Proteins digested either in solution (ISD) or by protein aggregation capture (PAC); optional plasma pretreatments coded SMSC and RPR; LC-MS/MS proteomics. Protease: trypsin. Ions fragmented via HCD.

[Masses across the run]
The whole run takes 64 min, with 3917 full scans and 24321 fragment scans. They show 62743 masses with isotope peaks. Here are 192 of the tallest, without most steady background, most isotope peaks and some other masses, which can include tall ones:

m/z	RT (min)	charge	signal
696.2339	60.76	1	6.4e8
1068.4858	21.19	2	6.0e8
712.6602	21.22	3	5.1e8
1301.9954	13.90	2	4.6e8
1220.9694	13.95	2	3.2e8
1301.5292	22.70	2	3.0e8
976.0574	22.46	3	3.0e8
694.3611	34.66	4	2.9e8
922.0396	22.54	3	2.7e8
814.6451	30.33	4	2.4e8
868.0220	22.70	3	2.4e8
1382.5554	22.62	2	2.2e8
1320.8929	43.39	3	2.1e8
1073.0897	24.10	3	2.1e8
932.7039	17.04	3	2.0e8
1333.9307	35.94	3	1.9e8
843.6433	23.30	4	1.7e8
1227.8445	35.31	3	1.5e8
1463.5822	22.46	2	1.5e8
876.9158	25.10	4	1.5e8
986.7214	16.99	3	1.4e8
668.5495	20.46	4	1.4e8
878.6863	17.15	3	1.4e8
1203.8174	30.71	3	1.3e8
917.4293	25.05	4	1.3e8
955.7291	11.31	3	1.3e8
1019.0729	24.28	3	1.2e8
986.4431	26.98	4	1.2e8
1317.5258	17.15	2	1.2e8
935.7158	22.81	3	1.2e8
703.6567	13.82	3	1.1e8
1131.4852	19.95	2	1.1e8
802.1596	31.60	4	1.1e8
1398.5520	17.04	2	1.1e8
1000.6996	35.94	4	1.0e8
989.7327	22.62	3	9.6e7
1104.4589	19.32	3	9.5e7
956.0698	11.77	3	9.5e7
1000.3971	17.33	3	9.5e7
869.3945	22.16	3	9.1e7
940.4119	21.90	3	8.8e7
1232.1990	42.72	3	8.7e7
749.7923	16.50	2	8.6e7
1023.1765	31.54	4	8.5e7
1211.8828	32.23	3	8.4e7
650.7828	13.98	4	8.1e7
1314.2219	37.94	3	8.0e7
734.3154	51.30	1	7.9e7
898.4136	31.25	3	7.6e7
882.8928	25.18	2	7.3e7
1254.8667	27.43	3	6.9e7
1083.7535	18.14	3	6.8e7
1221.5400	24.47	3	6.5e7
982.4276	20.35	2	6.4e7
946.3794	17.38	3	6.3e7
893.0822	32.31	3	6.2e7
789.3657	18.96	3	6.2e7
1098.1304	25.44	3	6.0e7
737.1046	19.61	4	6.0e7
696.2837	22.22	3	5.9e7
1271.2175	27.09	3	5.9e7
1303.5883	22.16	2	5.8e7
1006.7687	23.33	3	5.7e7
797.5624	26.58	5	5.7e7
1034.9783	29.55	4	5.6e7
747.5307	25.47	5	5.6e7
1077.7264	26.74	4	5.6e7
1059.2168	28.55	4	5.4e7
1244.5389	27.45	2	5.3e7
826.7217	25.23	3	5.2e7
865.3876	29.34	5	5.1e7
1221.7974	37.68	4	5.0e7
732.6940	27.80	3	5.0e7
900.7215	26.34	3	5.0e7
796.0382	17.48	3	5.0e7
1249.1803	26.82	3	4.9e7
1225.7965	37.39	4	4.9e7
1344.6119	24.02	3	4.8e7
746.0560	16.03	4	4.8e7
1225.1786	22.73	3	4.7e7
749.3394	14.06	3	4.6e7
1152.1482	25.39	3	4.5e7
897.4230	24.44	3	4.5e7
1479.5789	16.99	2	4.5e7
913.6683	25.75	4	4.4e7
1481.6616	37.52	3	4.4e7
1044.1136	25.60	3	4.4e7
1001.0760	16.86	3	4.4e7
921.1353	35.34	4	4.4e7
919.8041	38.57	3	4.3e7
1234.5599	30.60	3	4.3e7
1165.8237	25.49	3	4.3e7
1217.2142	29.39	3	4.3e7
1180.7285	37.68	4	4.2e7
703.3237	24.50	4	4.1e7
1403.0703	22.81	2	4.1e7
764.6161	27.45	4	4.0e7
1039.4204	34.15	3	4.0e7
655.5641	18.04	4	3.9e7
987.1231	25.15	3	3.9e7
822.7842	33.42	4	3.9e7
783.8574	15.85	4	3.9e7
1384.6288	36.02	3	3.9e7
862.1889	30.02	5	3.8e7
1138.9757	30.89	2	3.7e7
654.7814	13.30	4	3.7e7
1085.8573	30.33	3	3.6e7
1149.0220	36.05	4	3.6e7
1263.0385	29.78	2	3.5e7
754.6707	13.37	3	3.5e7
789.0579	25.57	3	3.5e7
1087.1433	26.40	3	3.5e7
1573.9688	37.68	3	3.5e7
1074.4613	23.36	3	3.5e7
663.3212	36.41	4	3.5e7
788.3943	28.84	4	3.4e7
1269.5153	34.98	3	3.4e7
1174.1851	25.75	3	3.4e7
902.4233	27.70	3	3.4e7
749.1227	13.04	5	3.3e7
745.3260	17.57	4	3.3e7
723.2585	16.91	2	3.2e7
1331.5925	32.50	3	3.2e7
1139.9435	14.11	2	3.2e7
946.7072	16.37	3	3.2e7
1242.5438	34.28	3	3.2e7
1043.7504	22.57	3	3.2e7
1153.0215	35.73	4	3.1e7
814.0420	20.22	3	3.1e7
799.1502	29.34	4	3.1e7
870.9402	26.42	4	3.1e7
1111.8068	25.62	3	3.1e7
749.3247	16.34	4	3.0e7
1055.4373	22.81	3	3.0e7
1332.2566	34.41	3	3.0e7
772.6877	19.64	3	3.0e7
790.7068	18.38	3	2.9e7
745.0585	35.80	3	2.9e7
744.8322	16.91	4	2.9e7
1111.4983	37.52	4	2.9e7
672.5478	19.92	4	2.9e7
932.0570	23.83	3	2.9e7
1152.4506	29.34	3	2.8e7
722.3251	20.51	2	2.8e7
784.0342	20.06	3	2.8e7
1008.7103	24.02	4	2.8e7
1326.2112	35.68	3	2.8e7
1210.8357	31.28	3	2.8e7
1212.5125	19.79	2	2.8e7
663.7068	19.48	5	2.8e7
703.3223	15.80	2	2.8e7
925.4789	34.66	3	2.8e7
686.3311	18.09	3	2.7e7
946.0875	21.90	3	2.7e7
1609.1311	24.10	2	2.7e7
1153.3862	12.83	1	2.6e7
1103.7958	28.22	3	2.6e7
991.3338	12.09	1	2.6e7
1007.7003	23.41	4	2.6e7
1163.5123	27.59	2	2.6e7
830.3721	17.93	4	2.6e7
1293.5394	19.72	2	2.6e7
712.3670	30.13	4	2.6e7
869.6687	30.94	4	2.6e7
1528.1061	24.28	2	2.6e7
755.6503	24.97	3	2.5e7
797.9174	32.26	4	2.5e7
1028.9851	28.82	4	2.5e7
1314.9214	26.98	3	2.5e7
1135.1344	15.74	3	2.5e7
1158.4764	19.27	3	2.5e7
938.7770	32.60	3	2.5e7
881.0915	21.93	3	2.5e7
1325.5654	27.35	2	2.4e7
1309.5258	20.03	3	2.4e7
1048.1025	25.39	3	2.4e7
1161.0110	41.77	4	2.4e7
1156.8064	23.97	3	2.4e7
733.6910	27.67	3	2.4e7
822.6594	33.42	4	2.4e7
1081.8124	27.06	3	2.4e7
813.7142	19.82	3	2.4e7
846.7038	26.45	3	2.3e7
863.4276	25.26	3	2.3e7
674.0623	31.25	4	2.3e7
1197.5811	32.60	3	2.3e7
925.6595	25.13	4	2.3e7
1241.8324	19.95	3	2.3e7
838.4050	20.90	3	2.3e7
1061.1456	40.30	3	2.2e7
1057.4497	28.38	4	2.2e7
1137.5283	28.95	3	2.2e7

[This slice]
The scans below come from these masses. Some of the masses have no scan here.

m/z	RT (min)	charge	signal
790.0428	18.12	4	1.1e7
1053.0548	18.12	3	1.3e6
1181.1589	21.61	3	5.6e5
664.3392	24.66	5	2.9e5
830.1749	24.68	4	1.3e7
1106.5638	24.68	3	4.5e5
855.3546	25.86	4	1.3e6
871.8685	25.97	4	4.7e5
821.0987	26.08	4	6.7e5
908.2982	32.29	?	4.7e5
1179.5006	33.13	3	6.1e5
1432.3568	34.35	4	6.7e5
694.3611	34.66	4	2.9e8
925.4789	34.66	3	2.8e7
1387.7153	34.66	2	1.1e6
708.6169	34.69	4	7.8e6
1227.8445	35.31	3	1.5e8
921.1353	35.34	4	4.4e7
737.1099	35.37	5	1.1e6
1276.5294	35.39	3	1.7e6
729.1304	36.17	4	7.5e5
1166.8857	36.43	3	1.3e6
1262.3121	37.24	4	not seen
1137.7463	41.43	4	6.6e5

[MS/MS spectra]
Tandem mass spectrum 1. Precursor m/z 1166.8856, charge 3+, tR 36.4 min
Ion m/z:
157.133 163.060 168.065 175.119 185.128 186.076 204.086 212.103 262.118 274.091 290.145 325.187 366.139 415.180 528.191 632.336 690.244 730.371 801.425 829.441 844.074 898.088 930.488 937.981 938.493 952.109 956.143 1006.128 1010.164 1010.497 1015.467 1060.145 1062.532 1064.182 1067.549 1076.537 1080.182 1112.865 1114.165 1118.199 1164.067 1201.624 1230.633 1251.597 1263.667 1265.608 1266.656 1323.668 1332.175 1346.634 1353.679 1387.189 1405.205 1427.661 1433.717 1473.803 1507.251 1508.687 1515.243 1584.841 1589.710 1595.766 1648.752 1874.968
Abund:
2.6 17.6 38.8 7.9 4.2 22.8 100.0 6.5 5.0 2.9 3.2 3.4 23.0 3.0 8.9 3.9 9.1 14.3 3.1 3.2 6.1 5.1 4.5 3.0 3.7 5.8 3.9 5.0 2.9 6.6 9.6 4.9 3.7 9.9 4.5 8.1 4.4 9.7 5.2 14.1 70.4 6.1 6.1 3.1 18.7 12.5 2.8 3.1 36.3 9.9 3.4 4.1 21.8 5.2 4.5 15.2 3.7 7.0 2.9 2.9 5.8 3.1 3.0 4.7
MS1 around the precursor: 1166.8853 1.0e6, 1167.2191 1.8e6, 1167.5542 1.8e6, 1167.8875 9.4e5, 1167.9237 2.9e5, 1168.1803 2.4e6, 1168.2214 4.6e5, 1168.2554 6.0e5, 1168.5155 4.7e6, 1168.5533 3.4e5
Interpretation: FNPN(+1038.38)ISWQPIPVHTVPITEDR (confidence 0.90)
Fragment matches:
- ox HexNAc, 204.09
- ox HexNAc-2H2O, 168.07
- Y1(2+), 1332.18
- ox HexHexNAc, 366.14
- ox HexNAc-H2O, 186.08
- Y1+Fuc(2+), 1405.21
- y11, 1263.67
- y13, 1473.80
- y6, 730.37
- Y5(3+), 1118.20
- Y4(3+), 1064.18
- ox Hex2HexNAc, 528.19
- y1, 175.12
- Y3(3+) M+1, 1010.50
- NP internal, 212.10
- Y0(2+), 1230.63
- b2, 262.12
- y16, 1874.97
- y8, 930.49
- Y2(2+), 1433.72
- y9, 1067.55
- y11(2+), 632.34
- Y2(3+), 956.14
- PNI internal, 325.19
- y2, 290.15
- y7, 829.44
- Y4(2+), 1595.77
- y16(2+), 937.98
- y14-17, 1584.84
- Y3(3+), 1010.16

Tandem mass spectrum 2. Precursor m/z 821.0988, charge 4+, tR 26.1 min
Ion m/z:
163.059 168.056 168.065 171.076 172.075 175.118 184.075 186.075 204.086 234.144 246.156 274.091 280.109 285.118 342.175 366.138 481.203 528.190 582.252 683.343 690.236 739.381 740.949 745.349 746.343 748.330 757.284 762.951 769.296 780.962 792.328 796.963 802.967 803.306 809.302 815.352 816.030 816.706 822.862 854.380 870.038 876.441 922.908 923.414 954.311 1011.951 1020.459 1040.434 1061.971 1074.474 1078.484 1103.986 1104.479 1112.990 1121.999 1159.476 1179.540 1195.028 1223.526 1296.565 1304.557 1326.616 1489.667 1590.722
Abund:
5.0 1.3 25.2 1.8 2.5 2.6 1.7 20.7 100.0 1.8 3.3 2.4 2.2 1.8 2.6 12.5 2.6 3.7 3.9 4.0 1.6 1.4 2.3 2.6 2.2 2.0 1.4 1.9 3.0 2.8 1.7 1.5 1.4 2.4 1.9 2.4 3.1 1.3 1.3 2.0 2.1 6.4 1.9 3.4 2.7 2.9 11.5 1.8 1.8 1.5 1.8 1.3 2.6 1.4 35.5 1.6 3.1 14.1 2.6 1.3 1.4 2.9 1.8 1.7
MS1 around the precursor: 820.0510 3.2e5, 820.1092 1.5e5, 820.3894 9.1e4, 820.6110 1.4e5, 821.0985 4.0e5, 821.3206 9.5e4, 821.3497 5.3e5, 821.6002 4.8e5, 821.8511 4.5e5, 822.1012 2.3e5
Interpretation: N(+1241.45)STFTYFTSDHGGHLEAR (confidence 0.90)
Fragment matches:
- ox HexNAc, 204.09
- Y1(2+), 1122.00
- ox HexNAc-2H2O, 168.07
- ox HexNAc-H2O, 186.08
- Y1+Fuc(2+), 1195.03
- ox HexHexNAc, 366.14
- Y0(2+), 1020.46
- y8, 876.44
- ox Hex2HexNAc, 528.19
- y2, 246.16
- Y2(3+), 816.03
- y11, 1179.54
- y12, 1326.62
- y1, 175.12
- y13(2+), 745.35
- Y2(2+), 1223.53
- Y3(3+), 870.04
- Y1(3+), 748.33
- y13, 1489.67
- y10, 1078.48
- b3-18, 285.12
- y14, 1590.72
- Y3(2+), 1304.56
- y7, 739.38
- Y2+Fuc(2+), 1296.57

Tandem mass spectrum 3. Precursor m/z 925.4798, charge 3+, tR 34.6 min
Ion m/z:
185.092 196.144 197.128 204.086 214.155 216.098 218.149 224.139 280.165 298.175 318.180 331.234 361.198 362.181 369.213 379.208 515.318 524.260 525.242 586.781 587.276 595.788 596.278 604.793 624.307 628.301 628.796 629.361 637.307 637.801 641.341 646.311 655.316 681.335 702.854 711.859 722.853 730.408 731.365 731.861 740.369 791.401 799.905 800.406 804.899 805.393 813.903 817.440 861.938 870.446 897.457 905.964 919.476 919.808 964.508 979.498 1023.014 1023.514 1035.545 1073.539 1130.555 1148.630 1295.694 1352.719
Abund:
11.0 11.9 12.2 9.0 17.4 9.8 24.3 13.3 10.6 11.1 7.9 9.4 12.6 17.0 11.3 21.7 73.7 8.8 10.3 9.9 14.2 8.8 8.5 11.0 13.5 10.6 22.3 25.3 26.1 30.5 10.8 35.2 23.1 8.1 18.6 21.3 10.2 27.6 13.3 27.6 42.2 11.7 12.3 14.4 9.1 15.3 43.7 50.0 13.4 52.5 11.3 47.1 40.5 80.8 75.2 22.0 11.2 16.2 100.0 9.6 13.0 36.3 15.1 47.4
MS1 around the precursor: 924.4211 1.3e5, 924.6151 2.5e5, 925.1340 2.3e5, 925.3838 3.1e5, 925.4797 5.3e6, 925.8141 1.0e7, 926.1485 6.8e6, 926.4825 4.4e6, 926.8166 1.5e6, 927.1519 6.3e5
Interpretation: QLHYVGHSQGTTIGFIAFSTNPSLAK (confidence 0.99)
Fragment matches:
- y10, 1035.55
- parent-17(3+), 919.81
- y9, 964.51
- y5, 515.32
- b16(2+), 870.45
- y8, 817.44
- y13, 1352.72
- b17(2+), 905.96
- b15(2+), 813.90
- b14(2+), 740.37
- parent-18(3+), 919.48
- y11, 1148.63
- b12-18(2+), 646.31
- b14-17(2+), 731.86
- y7, 730.41
- y6, 629.36
- y2, 218.15
- b12(2+), 655.32
- b18(2+), 979.50
- b3, 379.21
- b13(2+), 711.86
- b13-18(2+), 702.85
- a2, 214.16
- b3-17, 362.18
- b19(2+) M+1, 1023.51
- b15-17(2+), 805.39
- y12, 1295.69
- y8-17, 800.41
- b5-17, 624.31
- b16-17(2+), 861.94
- b14-18(2+), 731.37
- b2-18, 224.14
- b21(2+), 1130.56
- b3-18, 361.20
- PSLA internal, 369.21
- b17-17(2+), 897.46
- b19(2+), 1023.01
- PSL internal, 298.18
- PS internal, 185.09
- b11(2+), 604.79
- b5, 641.34
- PSL-18 internal, 280.17
- b4-17, 525.24
- SQ internal, 216.10
- b20(2+), 1073.54
- y3, 331.23
- b15-18(2+), 804.90
- b4-18, 524.26
- b11-18(2+), 595.79
- b11-17(2+), 596.28
- b6-17, 681.34
- IGF internal, 318.18

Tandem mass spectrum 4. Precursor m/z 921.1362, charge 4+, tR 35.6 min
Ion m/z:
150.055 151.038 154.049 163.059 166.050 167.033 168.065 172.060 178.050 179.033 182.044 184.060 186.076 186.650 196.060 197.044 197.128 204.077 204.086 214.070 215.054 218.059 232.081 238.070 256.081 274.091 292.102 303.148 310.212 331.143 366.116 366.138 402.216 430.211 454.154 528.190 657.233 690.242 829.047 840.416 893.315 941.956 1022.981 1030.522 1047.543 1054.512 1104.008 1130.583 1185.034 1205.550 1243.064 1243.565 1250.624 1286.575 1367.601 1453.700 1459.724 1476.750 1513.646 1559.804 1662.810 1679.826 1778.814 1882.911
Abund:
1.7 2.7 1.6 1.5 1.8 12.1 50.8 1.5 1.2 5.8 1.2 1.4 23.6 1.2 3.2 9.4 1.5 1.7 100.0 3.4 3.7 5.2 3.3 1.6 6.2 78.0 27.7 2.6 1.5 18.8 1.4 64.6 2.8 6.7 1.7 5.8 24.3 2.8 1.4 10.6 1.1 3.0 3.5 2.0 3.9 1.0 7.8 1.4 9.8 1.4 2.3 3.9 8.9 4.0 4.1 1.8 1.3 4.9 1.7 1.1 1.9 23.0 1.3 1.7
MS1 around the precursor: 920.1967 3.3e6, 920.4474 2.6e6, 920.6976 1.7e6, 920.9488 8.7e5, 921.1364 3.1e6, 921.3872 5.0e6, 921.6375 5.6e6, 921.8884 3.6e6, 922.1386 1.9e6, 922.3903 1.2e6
Interpretation: C(+57.02)GLVPVLAENYN(+2204.77)K (confidence 0.90)
Fragment matches:
- ox HexNAc, 204.09
- ox NeuAc-H2O, 274.09
- ox HexHexNAc, 366.14
- ox HexNAc-2H2O, 168.07
- ox NeuAc, 292.10
- ox HexHexNAcNeuAc, 657.23
- ox HexNAc-H2O, 186.08
- Y1, 1679.83
- b3, 331.14
- Y1(2+), 840.42
- Y5(2+), 1185.03
- Y4(2+), 1104.01
- b4, 430.21
- ox Hex2HexNAc, 528.19
- b2, 218.06
- Y0, 1476.75
- y9, 1047.54
- Y3(2+), 1022.98
- Y2(2+), 941.96
- a4, 402.22
- a3, 303.15
- y9-17, 1030.52
- Y2, 1882.91
- LVP internal, 310.21
- VP internal, 197.13

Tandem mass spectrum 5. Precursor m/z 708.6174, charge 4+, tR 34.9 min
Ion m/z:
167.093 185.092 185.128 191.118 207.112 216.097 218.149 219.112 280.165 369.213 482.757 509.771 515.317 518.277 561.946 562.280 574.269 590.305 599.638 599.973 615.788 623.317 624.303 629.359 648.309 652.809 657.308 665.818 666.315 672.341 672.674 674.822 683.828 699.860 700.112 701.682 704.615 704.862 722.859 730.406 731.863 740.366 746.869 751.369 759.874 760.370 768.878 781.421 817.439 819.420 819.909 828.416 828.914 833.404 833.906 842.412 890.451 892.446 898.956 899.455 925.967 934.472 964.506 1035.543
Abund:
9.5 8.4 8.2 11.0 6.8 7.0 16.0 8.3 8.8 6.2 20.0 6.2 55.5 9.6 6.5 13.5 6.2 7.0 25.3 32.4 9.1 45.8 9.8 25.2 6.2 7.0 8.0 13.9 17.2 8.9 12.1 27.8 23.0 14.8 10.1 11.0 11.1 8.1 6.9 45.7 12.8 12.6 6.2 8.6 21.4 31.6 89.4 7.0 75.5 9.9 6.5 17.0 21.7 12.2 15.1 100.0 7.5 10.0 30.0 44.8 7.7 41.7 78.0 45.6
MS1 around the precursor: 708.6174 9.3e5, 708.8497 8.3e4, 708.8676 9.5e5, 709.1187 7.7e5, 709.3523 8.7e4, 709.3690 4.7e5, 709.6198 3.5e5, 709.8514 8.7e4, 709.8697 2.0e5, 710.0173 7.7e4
Interpretation: QLHYVGH(+57.02)SQGTTIGFIAFSTNPSLAK (confidence 0.20) / QLH(+57.02)YVGHSQGTTIGFIAFSTNPSLAK (confidence 0.15) / something unlisted (confidence 0.65)
The doubt is over which residue is modified.
Fragment matches (first sequence):
- b15(2+), 842.41
- b14(2+), 768.88
- y9, 964.51
- y8, 817.44
- y5, 515.32
- b17(3+), 623.32
- y7, 730.41
- y10, 1035.54
- b16(2+) M+1, 899.46
- b17(2+), 934.47
- b16(3+) M+1, 599.97
- b14-17(2+), 760.37
- b16(2+), 898.96
- b12-18(2+), 674.82
- b16(3+), 599.64
- y6, 629.36
- b12(2+), 683.83
- b14-18(2+), 759.87
- y9(2+), 482.76
- y2, 218.15
- b15-17(2+), 833.91
- b13(2+), 740.37
- b15-18(2+), 833.40
- b18(3+) M+1, 672.67
- AF-28 internal, 191.12
- b7, 892.45
- y10(2+), 518.28
- b18(3+), 672.34
- PS internal, 185.09
- AF internal, 219.11
- IA internal, 185.13
- b17-17(2+), 925.97
- SQ internal, 216.10
- b15(3+), 561.95
- PSLA internal, 369.21
- b10-17(2+), 574.27

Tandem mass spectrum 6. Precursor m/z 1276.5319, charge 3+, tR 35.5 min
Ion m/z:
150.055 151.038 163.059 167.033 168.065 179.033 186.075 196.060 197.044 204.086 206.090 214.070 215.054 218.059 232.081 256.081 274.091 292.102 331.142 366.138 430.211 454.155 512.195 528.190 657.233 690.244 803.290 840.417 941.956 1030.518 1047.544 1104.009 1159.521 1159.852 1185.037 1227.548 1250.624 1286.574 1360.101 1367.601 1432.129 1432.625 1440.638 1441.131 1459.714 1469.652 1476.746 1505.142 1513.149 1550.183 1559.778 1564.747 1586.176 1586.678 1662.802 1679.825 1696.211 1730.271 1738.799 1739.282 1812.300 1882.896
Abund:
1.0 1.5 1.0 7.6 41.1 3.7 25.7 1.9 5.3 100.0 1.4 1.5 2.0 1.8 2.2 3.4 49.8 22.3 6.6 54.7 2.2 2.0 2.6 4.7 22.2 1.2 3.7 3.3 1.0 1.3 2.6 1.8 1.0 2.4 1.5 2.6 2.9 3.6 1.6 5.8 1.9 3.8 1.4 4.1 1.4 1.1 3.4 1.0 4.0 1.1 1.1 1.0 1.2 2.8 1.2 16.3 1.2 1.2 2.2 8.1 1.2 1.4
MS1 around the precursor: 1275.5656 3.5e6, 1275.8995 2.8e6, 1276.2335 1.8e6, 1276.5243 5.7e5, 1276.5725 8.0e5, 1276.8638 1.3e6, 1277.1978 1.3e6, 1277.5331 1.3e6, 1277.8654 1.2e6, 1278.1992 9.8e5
Interpretation: C(+57.02)GLVPVLAENYN(+2350.83)K (confidence 0.90)
Fragment matches:
- ox HexNAc, 204.09
- ox HexHexNAc, 366.14
- ox NeuAc-H2O, 274.09
- ox HexNAc-2H2O, 168.07
- ox HexNAc-H2O, 186.08
- ox NeuAc, 292.10
- ox HexHexNAcNeuAc, 657.23
- Y1, 1679.83
- b3, 331.14
- ox Hex2HexNAc, 528.19
- Y0, 1476.75
- Y1(2+), 840.42
- y9, 1047.54
- ox HexHexNAcFuc, 512.20
- b4, 430.21
- Y4(2+), 1104.01
- b2, 218.06
- Y5(2+), 1185.04
- Y2, 1882.90
- y9-17, 1030.52
- Y2(2+), 941.96

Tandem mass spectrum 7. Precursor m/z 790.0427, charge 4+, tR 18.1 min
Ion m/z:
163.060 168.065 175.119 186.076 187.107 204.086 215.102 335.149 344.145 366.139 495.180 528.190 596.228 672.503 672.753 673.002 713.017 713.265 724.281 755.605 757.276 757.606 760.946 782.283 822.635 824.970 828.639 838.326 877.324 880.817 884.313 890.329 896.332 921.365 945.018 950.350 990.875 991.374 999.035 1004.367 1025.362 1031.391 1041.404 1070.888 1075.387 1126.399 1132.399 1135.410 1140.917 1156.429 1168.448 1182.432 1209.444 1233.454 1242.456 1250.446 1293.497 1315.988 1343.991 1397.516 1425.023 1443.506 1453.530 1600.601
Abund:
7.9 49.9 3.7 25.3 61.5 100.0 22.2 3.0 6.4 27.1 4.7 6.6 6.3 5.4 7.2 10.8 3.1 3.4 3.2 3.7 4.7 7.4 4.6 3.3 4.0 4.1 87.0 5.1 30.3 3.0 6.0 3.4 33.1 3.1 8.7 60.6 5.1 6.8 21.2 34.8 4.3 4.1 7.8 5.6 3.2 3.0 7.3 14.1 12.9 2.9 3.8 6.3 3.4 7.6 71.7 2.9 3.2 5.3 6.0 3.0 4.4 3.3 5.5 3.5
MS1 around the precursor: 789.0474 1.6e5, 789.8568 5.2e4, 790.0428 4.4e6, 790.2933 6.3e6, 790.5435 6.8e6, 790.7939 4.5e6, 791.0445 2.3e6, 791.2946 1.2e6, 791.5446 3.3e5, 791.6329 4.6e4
Interpretation: DVEC(+57.02)GEGHFC(+57.02)HDN(+876.32)QTC(+57.02)C(+57.02)R (confidence 0.90)
Fragment matches:
- ox HexNAc, 204.09
- Y1(3+), 828.64
- Y1(2+), 1242.46
- a2, 187.11
- Y3(3+), 950.35
- ox HexNAc-2H2O, 168.07
- Y4(3+), 1004.37
- Y2(3+), 896.33
- Y1+Fuc(3+), 877.32
- ox HexHexNAc, 366.14
- ox HexNAc-H2O, 186.08
- b2, 215.10
- Y0(2+), 1140.92
- Y2(4+) M+2, 673.00
- Y2+Fuc(3+), 945.02
- Y2(4+) M+1, 672.75
- ox Hex2HexNAc, 528.19
- b3, 344.15
- y4, 596.23
- Y2(2+), 1343.99
- b8, 884.31
- Y2(4+), 672.50
- y6, 838.33
- y3, 495.18
- Y0(3+), 760.95
- Y3(2+), 1425.02
- y16-17(2+), 1025.36
- b9, 1031.39
- y1, 175.12
- Y3(4+) M+1, 713.27
- b12, 1443.51
- y5, 724.28
- Y3(4+), 713.02
- y10, 1397.52
- y14-17(2+), 880.82
- y2, 335.15
- y9, 1250.45

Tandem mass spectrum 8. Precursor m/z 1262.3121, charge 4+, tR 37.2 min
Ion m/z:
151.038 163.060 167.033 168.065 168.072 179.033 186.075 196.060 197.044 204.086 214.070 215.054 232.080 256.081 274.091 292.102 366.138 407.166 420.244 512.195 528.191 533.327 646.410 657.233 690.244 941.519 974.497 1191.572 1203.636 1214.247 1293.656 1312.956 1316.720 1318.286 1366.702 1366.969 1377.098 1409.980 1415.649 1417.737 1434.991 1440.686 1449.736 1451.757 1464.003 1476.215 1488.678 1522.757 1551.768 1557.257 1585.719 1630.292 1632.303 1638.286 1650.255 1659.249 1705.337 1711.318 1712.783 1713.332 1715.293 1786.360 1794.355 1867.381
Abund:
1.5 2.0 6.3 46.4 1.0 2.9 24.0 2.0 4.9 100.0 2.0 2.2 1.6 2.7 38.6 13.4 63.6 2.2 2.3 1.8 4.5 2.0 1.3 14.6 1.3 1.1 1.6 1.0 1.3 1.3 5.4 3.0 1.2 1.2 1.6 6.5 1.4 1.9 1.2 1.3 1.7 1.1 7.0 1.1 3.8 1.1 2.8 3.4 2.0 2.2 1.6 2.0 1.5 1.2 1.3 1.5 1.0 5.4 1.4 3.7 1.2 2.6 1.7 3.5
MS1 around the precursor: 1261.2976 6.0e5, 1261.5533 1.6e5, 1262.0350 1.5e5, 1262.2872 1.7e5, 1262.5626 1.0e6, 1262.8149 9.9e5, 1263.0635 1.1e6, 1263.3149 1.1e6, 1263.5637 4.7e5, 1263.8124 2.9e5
Interpretation: M(+15.99)VSHHN(+2350.83)LTTGATLINEQWLLTTAK (confidence 0.90)
Fragment matches:
- ox HexNAc, 204.09
- ox HexHexNAc, 366.14
- ox HexNAc-2H2O, 168.07
- ox NeuAc-H2O, 274.09
- ox HexNAc-H2O, 186.08
- ox HexHexNAcNeuAc, 657.23
- ox NeuAc, 292.10
- Y1(2+), 1449.74
- ox Hex2HexNAc, 528.19
- Y4(2+), 1713.33
- Y1+Fuc(2+), 1522.76
- y4, 420.24
- y5, 533.33
- ox HexHexNAcFuc, 512.20
- Y5(2+), 1794.36
- Y3(2+), 1632.30
- y6, 646.41
- y10, 1203.64
- y11, 1316.72

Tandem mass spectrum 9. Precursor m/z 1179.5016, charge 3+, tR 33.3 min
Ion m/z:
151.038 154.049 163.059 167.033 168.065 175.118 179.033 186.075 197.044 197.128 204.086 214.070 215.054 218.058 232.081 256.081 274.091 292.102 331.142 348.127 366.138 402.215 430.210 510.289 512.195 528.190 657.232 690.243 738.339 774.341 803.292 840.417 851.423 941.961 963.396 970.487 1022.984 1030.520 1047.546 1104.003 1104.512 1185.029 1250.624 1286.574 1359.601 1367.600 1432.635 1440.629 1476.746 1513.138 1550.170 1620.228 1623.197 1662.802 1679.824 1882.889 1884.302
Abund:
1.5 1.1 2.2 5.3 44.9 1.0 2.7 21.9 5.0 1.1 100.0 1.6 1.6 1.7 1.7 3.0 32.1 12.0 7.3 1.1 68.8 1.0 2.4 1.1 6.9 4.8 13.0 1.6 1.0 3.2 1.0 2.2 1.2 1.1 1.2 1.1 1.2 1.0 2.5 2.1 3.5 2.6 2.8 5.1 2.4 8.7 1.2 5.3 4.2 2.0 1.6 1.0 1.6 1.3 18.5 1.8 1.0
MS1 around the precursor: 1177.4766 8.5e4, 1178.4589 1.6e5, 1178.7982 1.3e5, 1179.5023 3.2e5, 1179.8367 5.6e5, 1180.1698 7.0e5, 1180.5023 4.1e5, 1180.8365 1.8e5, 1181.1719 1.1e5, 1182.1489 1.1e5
Interpretation: C(+57.02)GLVPVLAENYN(+2059.73)K (confidence 0.90)
Fragment matches:
- ox HexNAc, 204.09
- ox HexHexNAc, 366.14
- ox HexNAc-2H2O, 168.07
- ox NeuAc-H2O, 274.09
- ox HexNAc-H2O, 186.08
- Y1, 1679.82
- ox HexHexNAcNeuAc, 657.23
- ox NeuAc, 292.10
- b3, 331.14
- ox HexHexNAcFuc, 512.20
- ox Hex2HexNAc, 528.19
- Y0, 1476.75
- Y4(2+) M+1, 1104.51
- Y5(2+), 1185.03
- y9, 1047.55
- b4, 430.21
- Y1(2+), 840.42
- Y4(2+), 1104.00
- Y2, 1882.89
- b2, 218.06
- y7, 851.42
- Y3(2+), 1022.98
- PVLAE internal, 510.29
- VP internal, 197.13
- Y2(2+), 941.96
- y9-17, 1030.52
- a4, 402.22
- y6, 738.34

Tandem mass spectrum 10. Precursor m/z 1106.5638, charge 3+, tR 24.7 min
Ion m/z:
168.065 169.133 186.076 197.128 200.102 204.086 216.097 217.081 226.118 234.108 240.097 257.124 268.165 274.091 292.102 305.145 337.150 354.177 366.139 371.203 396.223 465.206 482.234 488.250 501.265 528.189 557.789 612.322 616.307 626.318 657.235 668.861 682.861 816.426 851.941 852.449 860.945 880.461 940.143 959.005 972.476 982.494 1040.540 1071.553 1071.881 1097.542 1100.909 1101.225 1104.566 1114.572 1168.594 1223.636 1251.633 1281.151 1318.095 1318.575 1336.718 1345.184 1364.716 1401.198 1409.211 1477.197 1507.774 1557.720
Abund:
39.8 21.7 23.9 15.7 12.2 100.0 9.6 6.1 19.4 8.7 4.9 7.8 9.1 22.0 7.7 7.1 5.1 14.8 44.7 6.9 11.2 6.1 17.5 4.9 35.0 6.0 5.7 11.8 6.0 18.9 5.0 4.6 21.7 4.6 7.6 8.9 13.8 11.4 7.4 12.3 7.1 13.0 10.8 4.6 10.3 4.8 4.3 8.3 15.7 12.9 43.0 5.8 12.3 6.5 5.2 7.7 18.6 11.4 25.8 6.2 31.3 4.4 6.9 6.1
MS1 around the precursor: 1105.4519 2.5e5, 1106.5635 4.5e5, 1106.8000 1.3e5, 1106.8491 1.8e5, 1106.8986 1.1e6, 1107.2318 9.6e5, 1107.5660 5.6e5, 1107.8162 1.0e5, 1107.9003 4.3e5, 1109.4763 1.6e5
Interpretation: RPLEQQQPHHIPTSAPVYQQPQQQPVAQS (confidence 0.99)
Fragment matches:
- b20(2+), 1168.59
- y5, 501.27
- b24(2+), 1409.21
- b11, 1364.72
- b11(2+), 682.86
- PV-28 internal, 169.13
- QP internal, 226.12
- b10(2+), 626.32
- a11, 1336.72
- QQQP internal, 482.23
- PV internal, 197.13
- b19(2+), 1104.57
- QQP internal, 354.18
- b15(2+), 860.95
- y9, 982.49
- b9, 1114.57
- b17(2+), 959.01
- b10, 1251.63
- AQ internal, 200.10
- b23(2+), 1345.18
- b7, 880.46
- QPVA internal, 396.22
- b18(2+), 1040.54
- y2-18, 216.10
- APV internal, 268.17
- b15-18(2+) M+1, 852.45
- y2, 234.11
- QQ internal, 257.12
- b15-18(2+), 851.94
- y3, 305.15
- b22(2+), 1281.15
- y2-17, 217.08
- PVYQQ internal, 616.31
- a10, 1223.64
- b9(2+), 557.79
- PVYQ internal, 488.25
- b9-17, 1097.54
- b14-18(2+), 816.43

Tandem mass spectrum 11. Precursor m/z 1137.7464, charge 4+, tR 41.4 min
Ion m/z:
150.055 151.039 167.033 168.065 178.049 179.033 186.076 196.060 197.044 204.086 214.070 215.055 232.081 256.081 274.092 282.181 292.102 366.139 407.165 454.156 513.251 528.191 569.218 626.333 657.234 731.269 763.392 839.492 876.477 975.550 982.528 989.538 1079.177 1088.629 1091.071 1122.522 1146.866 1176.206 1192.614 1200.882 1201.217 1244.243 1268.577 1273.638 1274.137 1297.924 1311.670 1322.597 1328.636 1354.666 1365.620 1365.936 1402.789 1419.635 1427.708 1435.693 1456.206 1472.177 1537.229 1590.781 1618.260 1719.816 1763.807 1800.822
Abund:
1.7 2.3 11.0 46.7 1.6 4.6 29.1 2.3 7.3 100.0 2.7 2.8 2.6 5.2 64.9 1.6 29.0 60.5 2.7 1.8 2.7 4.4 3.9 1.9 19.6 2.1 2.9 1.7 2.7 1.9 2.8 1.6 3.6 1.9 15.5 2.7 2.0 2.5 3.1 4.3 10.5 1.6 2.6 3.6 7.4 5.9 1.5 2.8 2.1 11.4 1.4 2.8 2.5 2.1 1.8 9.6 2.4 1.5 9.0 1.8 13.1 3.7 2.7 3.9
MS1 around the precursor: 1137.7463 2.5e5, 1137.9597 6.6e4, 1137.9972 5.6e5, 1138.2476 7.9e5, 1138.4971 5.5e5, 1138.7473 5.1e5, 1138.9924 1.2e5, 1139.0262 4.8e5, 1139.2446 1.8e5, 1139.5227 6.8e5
Interpretation: NSFN(+2569.90)ISNLLVLHLSHNR (confidence 0.90)
Fragment matches:
- ox HexNAc, 204.09
- ox NeuAc-H2O, 274.09
- ox HexHexNAc, 366.14
- ox HexNAc-2H2O, 168.07
- ox HexNAc-H2O, 186.08
- ox NeuAc, 292.10
- ox HexHexNAcNeuAc, 657.23
- Y1(2+), 1091.07
- Y4(2+), 1354.67
- Y5(2+), 1435.69
- Y3(2+) M+1, 1274.14
- ox Hex2HexNAc, 528.19
- Y3(2+), 1273.64
- Y2(2+), 1192.61
- y6, 763.39
- y7, 876.48
- y4, 513.25
- y12, 1402.79
- y9, 1088.63
- y8, 975.55
- y5, 626.33
- Y0(2+), 989.54

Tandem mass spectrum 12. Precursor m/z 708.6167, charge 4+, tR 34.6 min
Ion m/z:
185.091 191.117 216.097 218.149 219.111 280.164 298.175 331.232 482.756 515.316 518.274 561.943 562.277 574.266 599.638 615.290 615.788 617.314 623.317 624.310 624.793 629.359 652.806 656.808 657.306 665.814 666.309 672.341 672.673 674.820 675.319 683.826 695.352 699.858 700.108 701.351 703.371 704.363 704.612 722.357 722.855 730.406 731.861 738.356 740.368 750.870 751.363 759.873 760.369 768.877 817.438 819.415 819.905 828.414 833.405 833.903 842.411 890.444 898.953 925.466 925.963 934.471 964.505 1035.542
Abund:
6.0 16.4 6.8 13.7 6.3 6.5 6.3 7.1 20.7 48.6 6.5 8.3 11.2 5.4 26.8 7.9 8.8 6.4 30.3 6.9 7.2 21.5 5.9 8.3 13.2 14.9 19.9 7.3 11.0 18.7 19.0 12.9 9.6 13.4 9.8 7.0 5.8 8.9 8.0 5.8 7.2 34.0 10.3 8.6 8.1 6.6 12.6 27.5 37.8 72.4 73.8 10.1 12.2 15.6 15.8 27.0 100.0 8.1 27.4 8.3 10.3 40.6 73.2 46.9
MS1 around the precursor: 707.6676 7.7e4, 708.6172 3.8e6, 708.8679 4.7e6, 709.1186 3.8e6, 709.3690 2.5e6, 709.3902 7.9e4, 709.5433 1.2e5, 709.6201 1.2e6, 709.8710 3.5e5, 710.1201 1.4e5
Interpretation: QLHYVGH(+57.02)SQGTTIGFIAFSTNPSLAK (confidence 0.25) / QLH(+57.02)YVGHSQGTTIGFIAFSTNPSLAK (confidence 0.10) / something unlisted (confidence 0.65)
The doubt is over which residue is modified.
Fragment matches (first sequence):
- b15(2+), 842.41
- y8, 817.44
- y9, 964.51
- b14(2+), 768.88
- y5, 515.32
- y10, 1035.54
- b17(2+), 934.47
- b14-17(2+), 760.37
- y7, 730.41
- b17(3+), 623.32
- b14-18(2+), 759.87
- b16(2+), 898.95
- b15-17(2+), 833.90
- b16(3+), 599.64
- y6, 629.36
- y9(2+), 482.76
- b12-18(2+) M+1, 675.32
- b12-18(2+), 674.82
- AF-28 internal, 191.12
- b15-18(2+), 833.41
- y2, 218.15
- b12(2+), 683.83
- b15(3+) M+1, 562.28
- b18(3+) M+1, 672.67
- b17-17(2+), 925.96
- b13-17(2+), 731.86
- parent-17(4+), 704.36
- b15(3+), 561.94
- b17-18(2+), 925.47
- b13(2+), 740.37
- b16-17(2+), 890.44
- parent-17(4+) M+1, 704.61
- b18(3+), 672.34
- b11-17(2+), 624.79
- y3, 331.23
- b19(3+), 701.35
- b5-17, 624.31
- SQ internal, 216.10
- PSL-18 internal, 280.16
- y10(2+), 518.27
- PSL internal, 298.18
- AF internal, 219.11
- PS internal, 185.09
- b10-17(2+), 574.27

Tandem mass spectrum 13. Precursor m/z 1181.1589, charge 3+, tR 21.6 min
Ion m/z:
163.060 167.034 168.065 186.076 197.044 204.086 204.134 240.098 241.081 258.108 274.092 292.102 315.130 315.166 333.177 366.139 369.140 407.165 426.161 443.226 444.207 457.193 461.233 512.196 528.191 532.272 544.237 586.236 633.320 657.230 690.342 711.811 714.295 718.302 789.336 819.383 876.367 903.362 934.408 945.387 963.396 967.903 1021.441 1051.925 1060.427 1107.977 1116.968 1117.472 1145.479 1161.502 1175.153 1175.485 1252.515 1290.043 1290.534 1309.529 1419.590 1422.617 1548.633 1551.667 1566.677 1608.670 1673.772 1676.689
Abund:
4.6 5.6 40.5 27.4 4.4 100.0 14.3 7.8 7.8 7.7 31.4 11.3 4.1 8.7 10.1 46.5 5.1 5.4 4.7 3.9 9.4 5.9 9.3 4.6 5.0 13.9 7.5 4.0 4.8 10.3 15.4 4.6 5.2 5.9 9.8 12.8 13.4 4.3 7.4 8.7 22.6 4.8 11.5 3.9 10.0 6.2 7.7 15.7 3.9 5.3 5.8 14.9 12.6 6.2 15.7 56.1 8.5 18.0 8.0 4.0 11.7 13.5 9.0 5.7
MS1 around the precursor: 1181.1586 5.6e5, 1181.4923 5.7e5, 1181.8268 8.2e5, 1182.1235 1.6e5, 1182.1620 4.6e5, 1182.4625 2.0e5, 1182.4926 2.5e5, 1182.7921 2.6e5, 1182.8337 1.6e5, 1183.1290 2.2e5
Interpretation: KEGGGDSSASSPTEEEQEQGEIGAC(+57.02)SDEGTAQEGK (confidence 0.99)
Fragment matches:
- y13, 1309.53
- b11, 963.40
- y14, 1422.62
- b14, 1290.53
- y21-18(2+), 1117.47
- y7, 690.34
- parent-17(3+), 1175.49
- y2, 204.13
- y5, 532.27
- y16, 1608.67
- b10, 876.37
- y8, 819.38
- y12, 1252.52
- y10, 1021.44
- y3, 333.18
- b21(2+), 1060.43
- b9, 789.34
- y4-17, 444.21
- y4, 461.23
- b11-18, 945.39
- b3, 315.17
- b15, 1419.59
- b16, 1548.63
- EQ-18 internal, 240.10
- b22(2+), 1116.97
- EQ internal, 258.11
- b6, 544.24
- y9, 934.41
- b22-18(2+), 1107.98
- y24(2+), 1290.04
- b8, 718.30
- PTEE internal, 457.19
- parent-18(3+), 1175.15
- b17, 1676.69
- b13, 1161.50
- PTEEEQ internal, 714.30
- y6, 633.32
- y14(2+), 711.81
- b18(2+), 903.36
- EQG internal, 315.13
- y15, 1551.67
- PTEEE internal, 586.24
- b21-17(2+), 1051.93
- y4-18, 443.23
- b23(2+), 1145.48

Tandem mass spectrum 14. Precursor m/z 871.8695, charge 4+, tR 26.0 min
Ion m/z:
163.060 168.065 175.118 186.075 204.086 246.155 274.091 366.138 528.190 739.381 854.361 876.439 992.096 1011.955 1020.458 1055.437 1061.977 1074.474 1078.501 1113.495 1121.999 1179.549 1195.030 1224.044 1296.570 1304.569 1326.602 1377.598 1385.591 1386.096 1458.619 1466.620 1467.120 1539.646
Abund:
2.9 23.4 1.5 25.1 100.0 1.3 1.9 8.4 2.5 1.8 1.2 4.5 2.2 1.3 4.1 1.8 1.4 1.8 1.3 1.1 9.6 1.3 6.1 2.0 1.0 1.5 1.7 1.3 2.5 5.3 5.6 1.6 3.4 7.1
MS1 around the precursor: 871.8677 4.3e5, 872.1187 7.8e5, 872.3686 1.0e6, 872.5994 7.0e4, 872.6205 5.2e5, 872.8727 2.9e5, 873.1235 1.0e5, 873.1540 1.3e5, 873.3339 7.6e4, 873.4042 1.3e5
Interpretation: N(+1444.53)STFTYFTSDHGGHLEAR (confidence 0.90)
Fragment matches:
- ox HexNAc, 204.09
- ox HexNAc-H2O, 186.08
- ox HexNAc-2H2O, 168.07
- Y1(2+), 1122.00
- ox HexHexNAc, 366.14
- Y1+Fuc(2+), 1195.03
- Y4(2+) M+1, 1386.10
- y8, 876.44
- Y0(2+), 1020.46
- Y5(2+) M+1, 1467.12
- Y4(2+), 1385.59
- ox Hex2HexNAc, 528.19
- y7, 739.38
- y12, 1326.60
- Y5(2+), 1466.62
- Y3(2+), 1304.57
- y1, 175.12
- y11, 1179.55
- y10, 1078.50
- y2, 246.16
- Y2+Fuc(2+), 1296.57

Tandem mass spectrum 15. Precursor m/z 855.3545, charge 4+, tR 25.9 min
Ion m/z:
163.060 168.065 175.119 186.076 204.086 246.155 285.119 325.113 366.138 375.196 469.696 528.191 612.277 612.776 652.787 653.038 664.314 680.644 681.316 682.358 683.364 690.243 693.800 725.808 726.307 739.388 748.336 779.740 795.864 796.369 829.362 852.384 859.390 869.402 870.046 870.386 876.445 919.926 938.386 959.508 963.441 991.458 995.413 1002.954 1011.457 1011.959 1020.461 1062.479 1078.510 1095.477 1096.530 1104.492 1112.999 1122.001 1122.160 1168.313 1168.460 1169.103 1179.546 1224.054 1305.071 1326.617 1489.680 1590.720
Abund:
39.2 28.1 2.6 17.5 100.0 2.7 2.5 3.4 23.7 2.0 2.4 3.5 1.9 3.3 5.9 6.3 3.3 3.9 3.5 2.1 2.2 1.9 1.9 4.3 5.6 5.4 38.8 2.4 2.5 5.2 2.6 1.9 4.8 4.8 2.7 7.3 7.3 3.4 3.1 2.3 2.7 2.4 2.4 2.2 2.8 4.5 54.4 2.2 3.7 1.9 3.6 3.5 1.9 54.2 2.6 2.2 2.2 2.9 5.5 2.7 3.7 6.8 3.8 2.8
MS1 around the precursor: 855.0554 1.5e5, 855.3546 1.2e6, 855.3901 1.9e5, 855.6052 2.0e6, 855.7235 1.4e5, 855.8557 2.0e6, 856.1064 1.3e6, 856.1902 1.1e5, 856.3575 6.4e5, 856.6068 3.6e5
Interpretation: N(+1378.48)STFTYFTSDHGGHLEAR (confidence 0.90)
Fragment matches:
- ox HexNAc, 204.09
- Y0(2+), 1020.46
- Y1(2+), 1122.00
- Y1(3+), 748.34
- ox HexNAc-2H2O, 168.07
- ox HexHexNAc, 366.14
- ox HexNAc-H2O, 186.08
- Y3(3+) M+1, 870.39
- y8, 876.45
- y12, 1326.62
- Y3(4+) M+1, 653.04
- Y3(4+), 652.79
- y11, 1179.55
- y7, 739.39
- y15(2+), 869.40
- Y0(3+), 680.64
- y13, 1489.68
- y10, 1078.51
- ox Hex2HexNAc, 528.19
- y16(2+), 919.93
- y14, 1590.72
- Y3(3+), 870.05
- y2, 246.16
- y17(2+), 963.44
- y1, 175.12
- b3-18, 285.12
- y14(2+), 795.86
- y9, 991.46
- y6, 682.36
- y3, 375.20
- Y2(4+), 612.28

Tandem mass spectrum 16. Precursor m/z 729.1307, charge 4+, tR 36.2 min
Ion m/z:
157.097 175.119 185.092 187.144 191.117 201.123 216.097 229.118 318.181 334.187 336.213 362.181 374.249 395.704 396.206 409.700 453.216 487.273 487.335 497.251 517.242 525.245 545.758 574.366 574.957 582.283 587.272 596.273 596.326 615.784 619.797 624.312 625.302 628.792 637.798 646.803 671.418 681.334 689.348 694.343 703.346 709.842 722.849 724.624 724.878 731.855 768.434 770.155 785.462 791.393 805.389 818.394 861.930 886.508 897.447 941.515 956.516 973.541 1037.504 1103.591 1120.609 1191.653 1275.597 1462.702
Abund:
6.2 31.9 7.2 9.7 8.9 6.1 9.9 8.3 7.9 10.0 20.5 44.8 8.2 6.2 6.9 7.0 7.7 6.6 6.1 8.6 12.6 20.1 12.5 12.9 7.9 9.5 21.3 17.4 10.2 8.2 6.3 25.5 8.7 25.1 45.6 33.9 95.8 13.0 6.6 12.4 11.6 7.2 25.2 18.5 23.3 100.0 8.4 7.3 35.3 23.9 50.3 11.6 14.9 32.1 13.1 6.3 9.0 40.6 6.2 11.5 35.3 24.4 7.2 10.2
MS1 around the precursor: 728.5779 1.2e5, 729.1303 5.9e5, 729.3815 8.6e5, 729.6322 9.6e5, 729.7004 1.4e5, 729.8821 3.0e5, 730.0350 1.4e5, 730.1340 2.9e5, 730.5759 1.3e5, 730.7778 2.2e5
Interpretation: (-17.03)-QLHYVGHSQGTTIGFIAFSTNPSLAKR (confidence 0.99)
Fragment matches:
- b14(2+), 731.86
- y6, 671.42
- b15(2+), 805.39
- b12-18(2+), 637.80
- b3, 362.18
- y9, 973.54
- y10, 1120.61
- y7, 785.46
- b12(2+), 646.80
- y8, 886.51
- y1, 175.12
- b5, 624.31
- b14-18(2+), 722.85
- y11, 1191.65
- parent-17(4+), 724.88
- b11-18(2+), 587.27
- y6(2+), 336.21
- b4, 525.25
- parent-18(4+), 724.62
- b16(2+), 861.93
- b17(2+), 897.45
- b6, 681.33
- y5, 574.37
- b9(2+), 517.24
- b10(2+), 545.76
- b13-18(2+), 694.34
- b13(2+), 703.35
- b7, 818.39
- y10-17, 1103.59
- y11(2+), 596.33
- b14, 1462.70
- a3, 334.19
- SQ internal, 216.10
- y9-17, 956.52
- a4, 497.25
- y7-17, 768.43
- y3, 374.25
- IGF internal, 318.18
- b16(3+), 574.96
- b8(2+), 453.22
- PS internal, 185.09
- b7(2+), 409.70
- y9(2+), 487.27
- VG internal, 157.10
- SL internal, 201.12
- y4, 487.34

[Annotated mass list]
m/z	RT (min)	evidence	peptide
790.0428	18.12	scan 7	DVEC(+57.02)GEGHFC(+57.02)HDN(+876.32)QTC(+57.02)C(+57.02)R
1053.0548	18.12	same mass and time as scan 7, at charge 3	DVEC(+57.02)GEGHFC(+57.02)HDN(+876.32)QTC(+57.02)C(+57.02)R
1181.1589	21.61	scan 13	KEGGGDSSASSPTEEEQEQGEIGAC(+57.02)SDEGTAQEGK
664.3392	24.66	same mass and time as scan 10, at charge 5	RPLEQQQPHHIPTSAPVYQQPQQQPVAQS
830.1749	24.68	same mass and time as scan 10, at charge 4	RPLEQQQPHHIPTSAPVYQQPQQQPVAQS
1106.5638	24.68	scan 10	RPLEQQQPHHIPTSAPVYQQPQQQPVAQS
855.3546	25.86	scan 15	N(+1378.48)STFTYFTSDHGGHLEAR
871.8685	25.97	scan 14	N(+1444.53)STFTYFTSDHGGHLEAR
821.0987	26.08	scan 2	N(+1241.45)STFTYFTSDHGGHLEAR
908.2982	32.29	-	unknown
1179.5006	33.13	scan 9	C(+57.02)GLVPVLAENYN(+2059.73)K
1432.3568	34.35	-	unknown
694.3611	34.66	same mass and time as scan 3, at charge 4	QLHYVGHSQGTTIGFIAFSTNPSLAK
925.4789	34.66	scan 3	QLHYVGHSQGTTIGFIAFSTNPSLAK
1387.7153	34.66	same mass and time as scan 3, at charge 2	QLHYVGHSQGTTIGFIAFSTNPSLAK
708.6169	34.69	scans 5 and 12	QLHYVGH(+57.02)SQGTTIGFIAFSTNPSLAK (only a guess)
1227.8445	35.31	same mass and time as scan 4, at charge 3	C(+57.02)GLVPVLAENYN(+2204.77)K
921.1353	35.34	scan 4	C(+57.02)GLVPVLAENYN(+2204.77)K
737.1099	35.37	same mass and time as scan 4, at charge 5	C(+57.02)GLVPVLAENYN(+2204.77)K
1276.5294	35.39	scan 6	C(+57.02)GLVPVLAENYN(+2350.83)K
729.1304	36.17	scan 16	(-17.03)-QLHYVGHSQGTTIGFIAFSTNPSLAKR
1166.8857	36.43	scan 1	FNPN(+1038.38)ISWQPIPVHTVPITEDR
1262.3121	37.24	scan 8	M(+15.99)VSHHN(+2350.83)LTTGATLINEQWLLTTAK
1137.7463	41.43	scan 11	NSFN(+2569.90)ISNLLVLHLSHNR